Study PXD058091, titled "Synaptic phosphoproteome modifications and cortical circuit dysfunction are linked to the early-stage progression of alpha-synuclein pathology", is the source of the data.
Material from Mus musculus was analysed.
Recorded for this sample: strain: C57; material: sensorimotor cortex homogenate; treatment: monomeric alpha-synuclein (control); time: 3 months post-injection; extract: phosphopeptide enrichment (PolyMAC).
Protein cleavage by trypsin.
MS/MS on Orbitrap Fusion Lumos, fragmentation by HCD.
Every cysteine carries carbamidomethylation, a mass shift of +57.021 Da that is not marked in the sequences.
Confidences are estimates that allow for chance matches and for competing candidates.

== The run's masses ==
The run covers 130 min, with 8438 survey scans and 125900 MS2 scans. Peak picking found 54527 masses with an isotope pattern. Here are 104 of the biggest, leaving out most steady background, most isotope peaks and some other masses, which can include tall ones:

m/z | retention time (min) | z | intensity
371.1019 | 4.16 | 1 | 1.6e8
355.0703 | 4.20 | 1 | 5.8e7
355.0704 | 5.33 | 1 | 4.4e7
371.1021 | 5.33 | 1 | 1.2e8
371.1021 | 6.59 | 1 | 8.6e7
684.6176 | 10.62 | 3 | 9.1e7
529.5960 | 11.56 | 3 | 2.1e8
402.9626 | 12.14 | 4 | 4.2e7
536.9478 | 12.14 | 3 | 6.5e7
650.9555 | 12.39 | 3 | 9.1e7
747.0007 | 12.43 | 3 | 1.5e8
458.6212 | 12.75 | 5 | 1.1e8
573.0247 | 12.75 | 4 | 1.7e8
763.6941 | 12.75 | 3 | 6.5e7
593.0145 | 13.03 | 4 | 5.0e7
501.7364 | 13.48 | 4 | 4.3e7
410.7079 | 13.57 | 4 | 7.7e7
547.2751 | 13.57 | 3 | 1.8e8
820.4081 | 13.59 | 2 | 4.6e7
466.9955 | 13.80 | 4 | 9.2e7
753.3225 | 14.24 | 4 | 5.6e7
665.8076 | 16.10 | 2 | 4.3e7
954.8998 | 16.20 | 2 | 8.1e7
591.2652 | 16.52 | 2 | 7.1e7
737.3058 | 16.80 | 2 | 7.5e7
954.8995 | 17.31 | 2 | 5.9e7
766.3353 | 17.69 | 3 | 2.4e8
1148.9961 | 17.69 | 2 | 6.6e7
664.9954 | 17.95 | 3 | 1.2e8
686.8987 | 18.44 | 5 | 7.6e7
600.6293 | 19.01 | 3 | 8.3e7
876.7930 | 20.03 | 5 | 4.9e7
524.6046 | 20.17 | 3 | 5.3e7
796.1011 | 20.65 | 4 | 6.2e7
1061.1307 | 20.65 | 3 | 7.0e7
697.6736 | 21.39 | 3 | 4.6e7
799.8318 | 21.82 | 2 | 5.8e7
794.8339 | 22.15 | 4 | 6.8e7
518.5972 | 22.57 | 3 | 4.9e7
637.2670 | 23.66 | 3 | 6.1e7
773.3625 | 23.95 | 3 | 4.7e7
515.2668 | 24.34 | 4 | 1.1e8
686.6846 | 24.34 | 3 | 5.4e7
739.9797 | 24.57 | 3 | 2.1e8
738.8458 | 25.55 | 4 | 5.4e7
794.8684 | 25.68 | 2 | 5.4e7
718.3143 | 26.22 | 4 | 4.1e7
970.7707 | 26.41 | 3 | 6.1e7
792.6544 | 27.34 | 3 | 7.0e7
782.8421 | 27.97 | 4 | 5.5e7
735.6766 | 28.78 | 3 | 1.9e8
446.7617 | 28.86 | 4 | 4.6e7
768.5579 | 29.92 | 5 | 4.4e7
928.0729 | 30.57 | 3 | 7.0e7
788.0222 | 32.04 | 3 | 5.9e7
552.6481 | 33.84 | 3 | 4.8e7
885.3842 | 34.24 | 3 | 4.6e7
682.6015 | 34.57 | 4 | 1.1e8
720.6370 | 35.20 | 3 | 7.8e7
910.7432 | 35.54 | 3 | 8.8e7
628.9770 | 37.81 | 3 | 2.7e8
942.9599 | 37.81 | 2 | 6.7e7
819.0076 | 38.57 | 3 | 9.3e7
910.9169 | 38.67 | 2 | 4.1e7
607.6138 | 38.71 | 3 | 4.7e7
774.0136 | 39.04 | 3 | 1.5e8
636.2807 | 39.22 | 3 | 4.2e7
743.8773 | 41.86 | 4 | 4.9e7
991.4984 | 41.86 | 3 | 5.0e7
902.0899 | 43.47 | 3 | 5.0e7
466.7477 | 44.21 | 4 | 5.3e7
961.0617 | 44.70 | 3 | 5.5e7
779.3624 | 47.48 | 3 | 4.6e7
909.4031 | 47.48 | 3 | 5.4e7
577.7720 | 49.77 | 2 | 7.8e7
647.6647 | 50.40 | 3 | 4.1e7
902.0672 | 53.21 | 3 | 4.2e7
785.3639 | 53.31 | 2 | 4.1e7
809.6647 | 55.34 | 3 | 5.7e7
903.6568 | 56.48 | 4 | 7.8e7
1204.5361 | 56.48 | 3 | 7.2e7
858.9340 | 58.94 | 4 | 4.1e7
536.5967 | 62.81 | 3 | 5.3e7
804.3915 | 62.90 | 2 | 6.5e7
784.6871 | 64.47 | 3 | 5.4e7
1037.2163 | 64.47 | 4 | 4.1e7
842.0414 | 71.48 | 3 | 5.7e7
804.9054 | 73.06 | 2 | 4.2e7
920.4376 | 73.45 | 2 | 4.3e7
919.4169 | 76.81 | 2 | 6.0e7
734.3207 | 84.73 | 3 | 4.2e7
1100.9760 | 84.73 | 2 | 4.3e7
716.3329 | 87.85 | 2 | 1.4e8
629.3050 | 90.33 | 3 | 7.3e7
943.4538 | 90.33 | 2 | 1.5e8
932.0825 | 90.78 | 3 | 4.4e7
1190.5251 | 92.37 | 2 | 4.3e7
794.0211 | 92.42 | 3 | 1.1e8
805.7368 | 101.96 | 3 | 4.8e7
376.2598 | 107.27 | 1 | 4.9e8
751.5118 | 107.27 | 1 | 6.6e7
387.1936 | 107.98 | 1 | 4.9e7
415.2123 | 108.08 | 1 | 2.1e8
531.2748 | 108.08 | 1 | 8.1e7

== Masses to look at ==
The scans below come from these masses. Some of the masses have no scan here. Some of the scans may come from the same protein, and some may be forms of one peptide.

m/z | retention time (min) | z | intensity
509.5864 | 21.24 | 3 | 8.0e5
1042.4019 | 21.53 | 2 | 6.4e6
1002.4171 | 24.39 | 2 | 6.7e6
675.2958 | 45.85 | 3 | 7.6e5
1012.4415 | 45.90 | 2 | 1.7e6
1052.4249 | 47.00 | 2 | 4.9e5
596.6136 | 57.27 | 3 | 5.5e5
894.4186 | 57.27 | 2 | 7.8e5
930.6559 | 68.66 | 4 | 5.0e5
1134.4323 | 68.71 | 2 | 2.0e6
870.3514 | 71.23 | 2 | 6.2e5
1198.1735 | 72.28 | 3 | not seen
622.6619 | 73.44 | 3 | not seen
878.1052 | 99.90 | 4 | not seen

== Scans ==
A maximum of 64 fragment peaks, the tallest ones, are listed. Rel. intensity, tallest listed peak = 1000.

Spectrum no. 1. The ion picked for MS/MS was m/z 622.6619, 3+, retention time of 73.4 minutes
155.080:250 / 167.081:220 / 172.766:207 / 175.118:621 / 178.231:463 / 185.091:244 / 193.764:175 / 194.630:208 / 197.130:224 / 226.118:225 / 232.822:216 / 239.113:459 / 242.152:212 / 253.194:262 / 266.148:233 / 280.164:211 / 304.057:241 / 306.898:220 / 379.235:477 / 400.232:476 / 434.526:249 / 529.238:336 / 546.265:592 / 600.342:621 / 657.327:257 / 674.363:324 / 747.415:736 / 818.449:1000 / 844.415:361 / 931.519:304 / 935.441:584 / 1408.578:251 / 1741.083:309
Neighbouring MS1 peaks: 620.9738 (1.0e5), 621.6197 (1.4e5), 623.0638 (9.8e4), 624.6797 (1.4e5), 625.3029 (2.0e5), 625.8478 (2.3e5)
Leading candidate: THPSVVPGCIAFSLPQR 0.90
Marked peaks:
| m/z | ion |
|---|---|
| 175.118 | y1 |
| 400.232 | y3 |
| 600.342 | y5 |
| 747.415 | y6 |
| 818.449 | y7 |
| 931.519 | y8 |
| 239.113 | b2 |
| 935.441 | b9 |
| 155.080 | internal-PG |
| 167.081 | internal-PS-18 |
| 185.091 | internal-PS |
| 197.130 | internal-VP |
| 226.118 | internal-PQ |

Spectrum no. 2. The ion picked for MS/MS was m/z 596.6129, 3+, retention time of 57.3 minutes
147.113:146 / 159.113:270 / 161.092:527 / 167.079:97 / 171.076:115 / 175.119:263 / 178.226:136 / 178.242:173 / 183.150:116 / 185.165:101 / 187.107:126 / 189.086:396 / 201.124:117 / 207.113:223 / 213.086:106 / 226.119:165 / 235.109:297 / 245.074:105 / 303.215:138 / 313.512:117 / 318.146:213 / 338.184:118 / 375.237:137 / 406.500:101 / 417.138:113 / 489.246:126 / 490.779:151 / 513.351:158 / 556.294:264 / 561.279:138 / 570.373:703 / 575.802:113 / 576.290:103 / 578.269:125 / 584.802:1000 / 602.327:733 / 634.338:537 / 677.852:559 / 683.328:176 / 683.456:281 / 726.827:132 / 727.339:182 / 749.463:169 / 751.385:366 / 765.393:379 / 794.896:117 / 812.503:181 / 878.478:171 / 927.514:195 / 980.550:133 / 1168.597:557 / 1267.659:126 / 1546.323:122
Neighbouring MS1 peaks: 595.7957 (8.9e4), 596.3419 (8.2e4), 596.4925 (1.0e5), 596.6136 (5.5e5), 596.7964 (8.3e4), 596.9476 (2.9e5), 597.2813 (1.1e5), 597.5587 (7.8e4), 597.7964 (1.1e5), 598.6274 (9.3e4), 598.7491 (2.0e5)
Leading candidate: TSFSVGS(+79.97)DDELGPIRK 0.99
Marked peaks:
| m/z | ion |
|---|---|
| 147.113 | y1 |
| 303.215 | y2 |
| 513.351 | y4 |
| 570.373 | y5 |
| 683.456 | y6 |
| 812.503 | y7 |
| 927.514 | y8 |
| 683.328 | y12(2+) |
| 726.827 | y13(2+) |
| 189.086 | b2 |
| 556.294 | y10-98(2+) |
| 1168.597 | y11-98 |
| 584.802 | y11-98(2+) |
| 1267.659 | y12-98 |
| 634.338 | y12-98(2+) |
| 677.852 | y13-98(2+) |
| 751.385 | y14-98(2+) |
| 794.896 | y15-98(2+) |
| 171.076 | b2-18 |
| 318.146 | b3-18 |
| 161.092 | a2 |
| 159.113 | internal-SV-28 |
| 187.107 | internal-SV |
| 207.113 | internal-SF-28 |
| 235.109 | internal-SF |

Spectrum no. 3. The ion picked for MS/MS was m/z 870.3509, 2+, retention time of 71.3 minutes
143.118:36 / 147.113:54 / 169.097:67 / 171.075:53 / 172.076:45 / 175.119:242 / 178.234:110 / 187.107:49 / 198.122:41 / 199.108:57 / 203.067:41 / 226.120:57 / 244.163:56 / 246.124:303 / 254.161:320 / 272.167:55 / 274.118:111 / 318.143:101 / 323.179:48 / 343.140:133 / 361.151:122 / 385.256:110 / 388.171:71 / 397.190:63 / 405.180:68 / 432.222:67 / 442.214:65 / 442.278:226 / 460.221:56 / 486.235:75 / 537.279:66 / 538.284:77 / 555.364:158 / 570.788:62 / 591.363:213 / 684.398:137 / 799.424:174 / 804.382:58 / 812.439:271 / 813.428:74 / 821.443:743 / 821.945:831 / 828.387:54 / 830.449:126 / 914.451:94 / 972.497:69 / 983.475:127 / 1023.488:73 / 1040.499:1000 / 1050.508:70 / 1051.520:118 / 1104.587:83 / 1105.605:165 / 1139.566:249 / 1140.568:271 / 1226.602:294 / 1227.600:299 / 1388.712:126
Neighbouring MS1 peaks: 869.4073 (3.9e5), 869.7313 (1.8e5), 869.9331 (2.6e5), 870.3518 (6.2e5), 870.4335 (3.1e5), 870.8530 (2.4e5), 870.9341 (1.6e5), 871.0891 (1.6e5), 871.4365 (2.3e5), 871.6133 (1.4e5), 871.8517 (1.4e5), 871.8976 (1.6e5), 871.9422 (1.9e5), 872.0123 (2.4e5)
Leading candidate: TS(+79.97)FSVGS(+79.97)DDELGPIR 0.75 / T(+79.97)SFSVGS(+79.97)DDELGPIR 0.20
These differ only in where the modification sits.
Marked peaks under the best match:
| m/z | ion |
|---|---|
| 175.119 | y1 |
| 385.256 | y3 |
| 442.278 | y4 |
| 555.364 | y5 |
| 684.398 | y6 |
| 799.424 | y7 |
| 914.451 | y8 |
| 983.475 | y9-98 |
| 1040.499 | y10-98 |
| 1139.566 | y11-98 |
| 1226.602 | y12-98 |
| 171.075 | b2-98 |
| 318.143 | b3-98 |
| 405.180 | b4-98 |
| 1140.568 | y11-98 13C |
| 1227.600 | y12-98 13C |

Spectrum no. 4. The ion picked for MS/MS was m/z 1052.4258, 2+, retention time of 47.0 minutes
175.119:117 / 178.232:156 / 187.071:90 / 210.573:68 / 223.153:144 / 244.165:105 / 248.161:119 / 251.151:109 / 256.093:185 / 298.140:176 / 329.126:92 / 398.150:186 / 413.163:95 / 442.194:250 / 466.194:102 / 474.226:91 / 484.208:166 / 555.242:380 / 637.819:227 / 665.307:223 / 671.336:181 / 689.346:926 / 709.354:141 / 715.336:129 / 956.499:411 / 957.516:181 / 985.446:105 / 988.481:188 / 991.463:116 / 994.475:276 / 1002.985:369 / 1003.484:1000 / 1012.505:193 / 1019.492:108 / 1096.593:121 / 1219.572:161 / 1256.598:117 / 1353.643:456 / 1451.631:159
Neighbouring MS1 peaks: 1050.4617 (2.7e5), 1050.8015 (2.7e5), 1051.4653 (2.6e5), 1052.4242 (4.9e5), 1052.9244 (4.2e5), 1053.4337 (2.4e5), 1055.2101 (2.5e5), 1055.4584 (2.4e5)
Leading candidate: ADS(+79.97)LDAPCAS(+79.97)PGLPTQDTK 0.90
Marked peaks:
| m/z | ion |
|---|---|
| 248.161 | y2 |
| 689.346 | y6 |
| 956.499 | y9 |
| 1451.631 | y13 |
| 187.071 | b2 |
| 474.226 | y4-17 |
| 671.336 | y6-18 |
| 1256.598 | y12-98 |
| 1353.643 | y13-98 |
| 256.093 | b3-98 |
| 484.208 | b5-98 |
| 555.242 | b6-98 |
| 329.126 | internal-APC |
| 442.194 | internal-PTQD |

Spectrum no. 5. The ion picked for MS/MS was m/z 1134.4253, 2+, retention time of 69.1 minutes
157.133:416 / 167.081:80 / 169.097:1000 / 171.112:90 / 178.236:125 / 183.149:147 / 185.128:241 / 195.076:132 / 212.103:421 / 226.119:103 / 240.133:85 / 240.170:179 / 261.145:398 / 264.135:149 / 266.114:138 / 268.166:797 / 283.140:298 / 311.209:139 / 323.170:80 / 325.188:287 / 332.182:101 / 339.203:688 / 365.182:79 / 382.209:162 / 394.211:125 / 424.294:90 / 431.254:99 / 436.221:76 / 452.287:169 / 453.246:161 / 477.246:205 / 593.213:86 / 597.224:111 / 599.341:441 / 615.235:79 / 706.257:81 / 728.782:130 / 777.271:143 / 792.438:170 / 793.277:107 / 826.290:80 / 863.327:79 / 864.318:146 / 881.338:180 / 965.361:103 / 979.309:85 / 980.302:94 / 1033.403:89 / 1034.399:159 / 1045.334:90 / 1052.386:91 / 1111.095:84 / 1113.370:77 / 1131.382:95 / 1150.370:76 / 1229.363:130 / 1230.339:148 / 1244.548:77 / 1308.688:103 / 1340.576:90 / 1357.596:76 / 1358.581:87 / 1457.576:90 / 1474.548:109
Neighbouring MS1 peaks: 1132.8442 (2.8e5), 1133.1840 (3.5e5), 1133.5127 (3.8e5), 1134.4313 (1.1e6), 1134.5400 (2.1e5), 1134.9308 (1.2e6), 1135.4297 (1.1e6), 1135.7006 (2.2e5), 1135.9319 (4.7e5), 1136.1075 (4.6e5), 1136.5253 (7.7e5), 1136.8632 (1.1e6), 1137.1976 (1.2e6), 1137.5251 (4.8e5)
Leading candidate: EAAGGNDS(+79.97)S(+79.97)GATS(+79.97)PINPAVALE 0.35 / EAAGGNDS(+79.97)SGAT(+79.97)S(+79.97)PINPAVALE 0.30 / EAAGGNDSS(+79.97)GAT(+79.97)S(+79.97)PINPAVALE 0.15 / EAAGGNDS(+79.97)S(+79.97)GAT(+79.97)SPINPAVALE 0.05
These differ only in where the modification sits.
Marked peaks under the best match:
| m/z | ion |
|---|---|
| 261.145 | y2 |
| 332.182 | y3 |
| 431.254 | y4 |
| 599.341 | y6 |
| 615.235 | b7 |
| 597.224 | b7-18 |
| 979.309 | b11-98 |

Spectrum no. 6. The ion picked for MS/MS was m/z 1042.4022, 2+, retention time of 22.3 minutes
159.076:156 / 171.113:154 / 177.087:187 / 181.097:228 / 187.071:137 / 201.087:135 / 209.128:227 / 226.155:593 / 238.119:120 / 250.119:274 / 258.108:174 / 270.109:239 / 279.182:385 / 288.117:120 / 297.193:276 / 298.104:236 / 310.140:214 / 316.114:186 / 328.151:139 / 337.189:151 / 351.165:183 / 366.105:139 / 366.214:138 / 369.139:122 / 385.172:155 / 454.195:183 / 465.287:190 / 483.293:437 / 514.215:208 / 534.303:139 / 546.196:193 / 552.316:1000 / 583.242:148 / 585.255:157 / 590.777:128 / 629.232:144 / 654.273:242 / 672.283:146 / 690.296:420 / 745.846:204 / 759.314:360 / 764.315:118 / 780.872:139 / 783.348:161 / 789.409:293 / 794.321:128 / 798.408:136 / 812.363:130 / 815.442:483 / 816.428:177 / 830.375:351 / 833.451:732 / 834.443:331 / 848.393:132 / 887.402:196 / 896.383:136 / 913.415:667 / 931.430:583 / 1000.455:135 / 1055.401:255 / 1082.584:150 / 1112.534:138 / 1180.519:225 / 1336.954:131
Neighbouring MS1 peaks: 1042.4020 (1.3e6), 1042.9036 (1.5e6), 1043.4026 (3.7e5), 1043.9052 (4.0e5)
Leading candidate: KPASVS(+79.97)PTT(+79.97)PTS(+79.97)PTEGEAS 0.80
Marked peaks:
| m/z | ion |
|---|---|
| 177.087 | y2 |
| 690.296 | y7 |
| 1055.401 | y10 |
| 226.155 | b2 |
| 297.193 | b3 |
| 483.293 | b5 |
| 848.393 | b8 |
| 159.076 | y2-18 |
| 288.117 | y3-18 |
| 672.283 | y7-18 |
| 759.314 | y8-98 |
| 209.128 | b2-17 |
| 279.182 | b3-18 |
| 366.214 | b4-18 |
| 465.287 | b5-18 |
| 552.316 | b6-98 |
| 830.375 | b8-18 |
| 931.430 | b9-98 |
| 258.108 | internal-GEA |
| 298.104 | internal-EGE-18 |
| 310.140 | internal-PTE-18 |
| 316.114 | internal-EGE |
| 328.151 | internal-PTE |
| 366.105 | internal-S(+79.97)PT |
| 385.172 | internal-PTEG |
| 514.215 | internal-PTEGE |
| 585.255 | internal-PTEGEA |

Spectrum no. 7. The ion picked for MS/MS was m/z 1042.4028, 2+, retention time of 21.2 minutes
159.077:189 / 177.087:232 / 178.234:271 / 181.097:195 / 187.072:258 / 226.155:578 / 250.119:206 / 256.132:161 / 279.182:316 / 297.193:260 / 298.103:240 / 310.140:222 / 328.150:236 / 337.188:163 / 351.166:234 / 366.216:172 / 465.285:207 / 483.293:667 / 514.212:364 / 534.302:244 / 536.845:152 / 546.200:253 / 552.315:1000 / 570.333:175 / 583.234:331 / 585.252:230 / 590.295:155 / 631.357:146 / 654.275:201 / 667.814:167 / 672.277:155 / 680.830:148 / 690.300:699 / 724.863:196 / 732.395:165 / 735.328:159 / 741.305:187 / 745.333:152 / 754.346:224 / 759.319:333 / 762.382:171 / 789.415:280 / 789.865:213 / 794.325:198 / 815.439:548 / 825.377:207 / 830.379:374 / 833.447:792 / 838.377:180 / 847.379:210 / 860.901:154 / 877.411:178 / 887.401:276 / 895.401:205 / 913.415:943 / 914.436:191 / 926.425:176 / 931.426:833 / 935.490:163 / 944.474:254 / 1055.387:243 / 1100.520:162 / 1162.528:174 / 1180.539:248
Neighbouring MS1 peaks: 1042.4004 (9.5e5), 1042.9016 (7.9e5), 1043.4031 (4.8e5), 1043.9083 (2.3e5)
Leading candidate: KPASVS(+79.97)PTT(+79.97)PTS(+79.97)PTEGEAS 0.35 / KPASVS(+79.97)PT(+79.97)TPTS(+79.97)PTEGEAS 0.25 / KPASVSPT(+79.97)T(+79.97)PTS(+79.97)PTEGEAS 0.15
These differ only in where the modification sits.
Marked peaks under the best match:
| m/z | ion |
|---|---|
| 177.087 | y2 |
| 690.300 | y7 |
| 1055.387 | y10 |
| 226.155 | b2 |
| 297.193 | b3 |
| 483.293 | b5 |
| 159.077 | y2-18 |
| 672.277 | y7-18 |
| 759.319 | y8-98 |
| 279.182 | b3-18 |
| 366.216 | b4-18 |
| 465.285 | b5-18 |
| 552.315 | b6-98 |
| 830.379 | b8-18 |
| 931.426 | b9-98 |
| 256.132 | internal-PAS |
| 310.140 | internal-PTE-18 |
| 328.150 | internal-PTE |
| 514.212 | internal-PTEGE |
| 585.252 | internal-PTEGEA |

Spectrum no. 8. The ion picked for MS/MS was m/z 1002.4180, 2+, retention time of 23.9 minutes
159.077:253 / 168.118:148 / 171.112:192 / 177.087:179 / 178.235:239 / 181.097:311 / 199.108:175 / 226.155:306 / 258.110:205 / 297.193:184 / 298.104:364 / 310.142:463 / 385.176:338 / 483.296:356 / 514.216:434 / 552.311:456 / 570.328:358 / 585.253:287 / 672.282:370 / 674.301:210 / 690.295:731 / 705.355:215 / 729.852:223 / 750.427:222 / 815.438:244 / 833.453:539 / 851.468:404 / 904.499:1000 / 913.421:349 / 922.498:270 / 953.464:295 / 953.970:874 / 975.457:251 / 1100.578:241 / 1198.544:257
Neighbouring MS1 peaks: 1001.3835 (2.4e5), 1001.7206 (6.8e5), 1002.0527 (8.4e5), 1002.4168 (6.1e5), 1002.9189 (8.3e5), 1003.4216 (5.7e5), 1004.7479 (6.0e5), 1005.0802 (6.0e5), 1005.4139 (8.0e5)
Leading candidate: KPASVSPTT(+79.97)PTS(+79.97)PTEGEAS 0.60 / KPASVSPT(+79.97)TPTS(+79.97)PTEGEAS 0.15 / KPASVSPTT(+79.97)PT(+79.97)SPTEGEAS 0.05
These differ only in where the modification sits.
Marked peaks under the best match:
| m/z | ion |
|---|---|
| 177.087 | y2 |
| 690.295 | y7 |
| 226.155 | b2 |
| 297.193 | b3 |
| 483.296 | b5 |
| 570.328 | b6 |
| 159.077 | y2-18 |
| 672.282 | y7-18 |
| 552.311 | b6-18 |
| 750.427 | b8-18 |
| 851.468 | b9-98 |
| 258.110 | internal-GEA |
| 514.216 | internal-PTEGE |
| 585.253 | internal-PTEGEA |

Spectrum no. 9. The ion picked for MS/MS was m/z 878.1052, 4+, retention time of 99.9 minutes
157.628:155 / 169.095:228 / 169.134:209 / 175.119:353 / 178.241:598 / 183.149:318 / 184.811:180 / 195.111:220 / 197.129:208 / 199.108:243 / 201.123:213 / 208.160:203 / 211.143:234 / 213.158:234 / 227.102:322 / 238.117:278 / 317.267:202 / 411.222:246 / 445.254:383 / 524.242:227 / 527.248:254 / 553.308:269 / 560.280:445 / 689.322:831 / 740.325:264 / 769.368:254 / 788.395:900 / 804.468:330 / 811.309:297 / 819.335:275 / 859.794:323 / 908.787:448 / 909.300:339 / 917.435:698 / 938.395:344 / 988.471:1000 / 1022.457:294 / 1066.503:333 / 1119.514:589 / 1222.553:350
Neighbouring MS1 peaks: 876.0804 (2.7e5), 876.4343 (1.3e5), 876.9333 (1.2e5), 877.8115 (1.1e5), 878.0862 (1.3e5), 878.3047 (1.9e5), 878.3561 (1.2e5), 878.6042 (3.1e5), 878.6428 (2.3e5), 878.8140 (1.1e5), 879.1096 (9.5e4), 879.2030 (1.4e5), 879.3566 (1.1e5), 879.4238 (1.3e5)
Leading candidate: QQFHSKPADS(+79.97)DS(+79.97)DDDPLEAFMAEVEDQAAR 0.30 / QQFHS(+79.97)KPADS(+79.97)DSDDDPLEAFMAEVEDQAAR 0.30 / QQFHS(+79.97)KPADSDS(+79.97)DDDPLEAFMAEVEDQAAR 0.25
These differ only in where the modification sits.
Marked peaks under the best match:
| m/z | ion |
|---|---|
| 175.119 | y1 |
| 445.254 | y4 |
| 560.280 | y5 |
| 689.322 | y6 |
| 788.395 | y7 |
| 917.435 | y8 |
| 988.471 | y9 |
| 1119.514 | y10 |
| 859.794 | b14(2+) |
| 908.787 | b15-17(2+) |
| 183.149 | internal-PL-28 |
| 211.143 | internal-PL |

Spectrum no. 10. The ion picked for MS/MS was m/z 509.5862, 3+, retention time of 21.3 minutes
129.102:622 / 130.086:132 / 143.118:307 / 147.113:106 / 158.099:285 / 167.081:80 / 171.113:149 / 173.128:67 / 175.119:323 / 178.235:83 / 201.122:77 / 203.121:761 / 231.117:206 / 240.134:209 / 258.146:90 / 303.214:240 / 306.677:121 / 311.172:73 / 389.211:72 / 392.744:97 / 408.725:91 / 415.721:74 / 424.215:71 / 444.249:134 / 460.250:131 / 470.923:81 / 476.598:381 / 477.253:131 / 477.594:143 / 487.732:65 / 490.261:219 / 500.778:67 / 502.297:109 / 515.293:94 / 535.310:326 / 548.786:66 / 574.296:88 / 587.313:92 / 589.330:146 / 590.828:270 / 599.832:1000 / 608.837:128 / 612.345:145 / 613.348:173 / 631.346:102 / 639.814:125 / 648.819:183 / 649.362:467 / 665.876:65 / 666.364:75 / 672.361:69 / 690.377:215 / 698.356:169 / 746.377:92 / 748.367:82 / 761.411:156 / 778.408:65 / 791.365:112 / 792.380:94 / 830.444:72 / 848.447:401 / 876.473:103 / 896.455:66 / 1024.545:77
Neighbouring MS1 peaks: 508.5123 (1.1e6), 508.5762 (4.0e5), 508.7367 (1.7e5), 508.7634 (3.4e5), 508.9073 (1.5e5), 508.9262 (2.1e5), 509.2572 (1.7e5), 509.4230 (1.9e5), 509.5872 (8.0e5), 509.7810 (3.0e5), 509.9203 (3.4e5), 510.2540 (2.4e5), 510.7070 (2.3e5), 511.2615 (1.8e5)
Leading candidate: MVEAVDRT(+79.97)IEKR 0.99
Marked peaks:
| m/z | ion |
|---|---|
| 175.119 | y1 |
| 303.214 | y2 |
| 548.786 | y8(2+) |
| 648.819 | y10(2+) |
| 698.356 | y11(2+) |
| 231.117 | b2 |
| 392.744 | y6-98(2+) |
| 535.310 | y9-98(2+) |
| 599.832 | y10-98(2+) |
| 639.814 | y10-18(2+) |
| 649.362 | y11-98(2+) |
| 203.121 | a2 |
Likely also present: GLSATVTGGQK, charge 2, m/z 509.78; its peaks: y1 147.113, b2 171.113, b3 258.146, y5 490.261, y6 589.330, y7 690.377, y8 761.411, y9 848.447

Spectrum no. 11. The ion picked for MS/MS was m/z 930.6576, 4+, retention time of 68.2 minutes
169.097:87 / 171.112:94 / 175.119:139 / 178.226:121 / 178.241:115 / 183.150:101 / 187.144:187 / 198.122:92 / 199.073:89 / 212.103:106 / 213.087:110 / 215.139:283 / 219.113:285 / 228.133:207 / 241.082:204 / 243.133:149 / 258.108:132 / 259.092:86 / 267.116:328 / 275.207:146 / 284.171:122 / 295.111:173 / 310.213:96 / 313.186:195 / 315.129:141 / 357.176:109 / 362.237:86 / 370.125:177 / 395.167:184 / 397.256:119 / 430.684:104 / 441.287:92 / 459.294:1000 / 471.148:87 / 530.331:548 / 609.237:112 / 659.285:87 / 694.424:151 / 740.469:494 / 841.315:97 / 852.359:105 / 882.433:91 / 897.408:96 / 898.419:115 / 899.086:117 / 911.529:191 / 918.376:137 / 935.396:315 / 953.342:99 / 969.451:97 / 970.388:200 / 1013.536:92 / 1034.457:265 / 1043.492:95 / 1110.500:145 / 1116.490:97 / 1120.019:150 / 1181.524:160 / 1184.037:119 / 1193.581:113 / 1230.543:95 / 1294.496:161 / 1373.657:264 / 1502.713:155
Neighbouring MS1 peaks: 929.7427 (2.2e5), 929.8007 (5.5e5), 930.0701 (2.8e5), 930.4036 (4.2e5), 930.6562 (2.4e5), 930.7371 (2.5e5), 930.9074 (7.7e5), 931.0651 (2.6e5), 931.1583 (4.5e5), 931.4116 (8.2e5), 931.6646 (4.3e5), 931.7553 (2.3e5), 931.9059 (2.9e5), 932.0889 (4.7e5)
Leading candidate: YMAENPTAGVVQEEEEDNLEYDS(+79.97)DGNPIAPSKK 0.90
Marked peaks:
| m/z | ion |
|---|---|
| 275.207 | y2 |
| 362.237 | y3 |
| 459.294 | y4 |
| 530.331 | y5 |
| 215.139 | y6(3+) |
| 740.469 | y7 |
| 911.529 | y9 |
| 295.111 | b2 |
| 609.237 | b5 |
| 935.396 | b9 |
| 1034.457 | b10 |
| 441.287 | y4-18 |
| 1373.657 | y13-98 |
| 1502.713 | y14-98 |
| 918.376 | b9-17 |
| 1116.490 | b11-17 |
| 267.116 | a2 |
| 169.097 | internal-AP |
| 212.103 | internal-NP |
| 228.133 | internal-VQ |
| 241.082 | internal-EE-18 |
| 243.133 | internal-LE |
| 258.108 | internal-QE |
| 259.092 | internal-EE |
| 313.186 | internal-PSK |
| 315.129 | internal-AEN |
| 357.176 | internal-VQE |

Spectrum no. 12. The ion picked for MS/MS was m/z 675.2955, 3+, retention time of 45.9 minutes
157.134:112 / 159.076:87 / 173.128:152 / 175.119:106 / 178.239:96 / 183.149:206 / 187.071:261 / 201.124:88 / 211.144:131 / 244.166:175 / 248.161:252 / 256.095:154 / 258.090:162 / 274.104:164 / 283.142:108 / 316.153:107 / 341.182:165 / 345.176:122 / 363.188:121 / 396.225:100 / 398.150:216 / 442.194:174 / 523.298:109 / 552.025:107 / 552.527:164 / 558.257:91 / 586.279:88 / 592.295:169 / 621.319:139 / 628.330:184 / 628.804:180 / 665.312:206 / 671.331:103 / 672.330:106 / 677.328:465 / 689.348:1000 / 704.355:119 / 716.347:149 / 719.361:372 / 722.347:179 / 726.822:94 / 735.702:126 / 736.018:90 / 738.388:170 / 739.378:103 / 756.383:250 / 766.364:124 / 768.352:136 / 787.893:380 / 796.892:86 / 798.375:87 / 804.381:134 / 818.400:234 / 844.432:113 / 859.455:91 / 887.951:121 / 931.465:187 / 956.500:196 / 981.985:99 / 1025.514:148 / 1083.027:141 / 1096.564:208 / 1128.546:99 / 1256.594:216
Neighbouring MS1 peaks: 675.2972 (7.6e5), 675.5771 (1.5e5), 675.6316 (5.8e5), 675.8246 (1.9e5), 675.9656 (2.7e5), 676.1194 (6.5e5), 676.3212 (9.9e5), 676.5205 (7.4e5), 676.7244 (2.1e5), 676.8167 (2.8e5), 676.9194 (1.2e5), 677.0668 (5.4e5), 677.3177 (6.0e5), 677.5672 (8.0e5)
Against scan 4, the neutral mass is about 79.97 Da lighter. The peaks in common include that scan's b2, y2, y6 and y9.
Leading candidate: ADSLDAPCAS(+79.97)PGLPTQDTK 0.99
Marked peaks:
| m/z | ion |
|---|---|
| 248.161 | y2 |
| 363.188 | y3 |
| 592.295 | y5 |
| 689.348 | y6 |
| 345.176 | y6(2+) |
| 859.455 | y8 |
| 956.500 | y9 |
| 187.071 | b2 |
| 274.104 | b3 |
| 671.331 | y6-18 |
| 1096.564 | y11-98 |
| 1256.594 | y12-98 |
| 628.804 | y12-98(2+) |
| 677.328 | y13-98(2+) |
| 256.095 | b3-18 |
| 159.076 | a2 |
| 316.153 | internal-DSL |
| 442.194 | internal-PTQD |

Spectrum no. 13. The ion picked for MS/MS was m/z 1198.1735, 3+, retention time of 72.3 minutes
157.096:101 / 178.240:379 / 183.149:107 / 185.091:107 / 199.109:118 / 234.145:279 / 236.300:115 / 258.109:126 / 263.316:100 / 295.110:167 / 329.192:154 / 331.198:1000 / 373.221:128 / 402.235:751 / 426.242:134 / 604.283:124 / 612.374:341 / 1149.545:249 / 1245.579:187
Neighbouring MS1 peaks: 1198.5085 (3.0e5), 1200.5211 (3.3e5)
Leading candidate: YMAENPTAGVVQEEEEDNLEYDS(+79.97)DGNPIAPSK as its M+1 isotope 0.55
Marked peaks:
| m/z | ion |
|---|---|
| 234.145 | y2 |
| 331.198 | y3 |
| 402.235 | y4 |
| 612.374 | y6 |
| 295.110 | b2 |
| 157.096 | y3-18(2+) |
| 1245.579 | y12-98 |
| 185.091 | internal-PS |
| 199.109 | internal-PT |
| 258.109 | internal-QE |

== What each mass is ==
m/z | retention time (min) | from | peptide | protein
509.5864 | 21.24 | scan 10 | MVEAVDRT(+79.97)IEKR | Znf365
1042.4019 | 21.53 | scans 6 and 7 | KPASVS(+79.97)PTT(+79.97)PTS(+79.97)PTEGEAS (uncertain) | Dync1li1, if the peptide is right
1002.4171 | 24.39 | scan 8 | KPASVSPTT(+79.97)PTS(+79.97)PTEGEAS (uncertain) | Dync1li1, if the peptide is right
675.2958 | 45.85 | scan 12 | ADSLDAPCAS(+79.97)PGLPTQDTK | Znf365
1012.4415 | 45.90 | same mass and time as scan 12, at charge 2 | ADSLDAPCAS(+79.97)PGLPTQDTK | Znf365
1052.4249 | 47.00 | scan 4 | ADS(+79.97)LDAPCAS(+79.97)PGLPTQDTK | Znf365
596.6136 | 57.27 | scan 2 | TSFSVGS(+79.97)DDELGPIRK | Arhgap35
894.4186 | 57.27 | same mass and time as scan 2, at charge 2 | TSFSVGS(+79.97)DDELGPIRK | Arhgap35
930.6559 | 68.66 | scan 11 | YMAENPTAGVVQEEEEDNLEYDS(+79.97)DGNPIAPSKK | Ddx42
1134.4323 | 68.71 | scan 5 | EAAGGNDS(+79.97)S(+79.97)GATS(+79.97)PINPAVALE (site uncertain) | L1cam
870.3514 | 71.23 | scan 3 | TS(+79.97)FSVGS(+79.97)DDELGPIR (site uncertain) | Arhgap35
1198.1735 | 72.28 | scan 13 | YMAENPTAGVVQEEEEDNLEYDS(+79.97)DGNPIAPSK as its M+1 isotope (uncertain) | Ddx42, if the peptide is right
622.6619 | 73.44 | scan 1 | THPSVVPGCIAFSLPQR | Nsf
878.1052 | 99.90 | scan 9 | QQFHSKPADS(+79.97)DS(+79.97)DDDPLEAFMAEVEDQAAR (site uncertain) | Ddx42

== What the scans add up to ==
- Scans 2 and 3: 2 peptides of Rho GTPase-activating protein 35 (Arhgap35, Q91YM2). These scans cover residues 1173-1188 of its 1499 residues.
- Scans 4, 10 and 12: 2 peptides of Protein ZNF365 (Znf365, Q8BG89). These scans cover residues 137-155 and 169-180 of its 408 residues.
- Scans 9 and 11: 2 peptides of ATP-dependent RNA helicase DDX42 (Ddx42, Q810A7). These scans cover residues 100-129 and 163-195 of its 929 residues. Scan 13 may belong here too.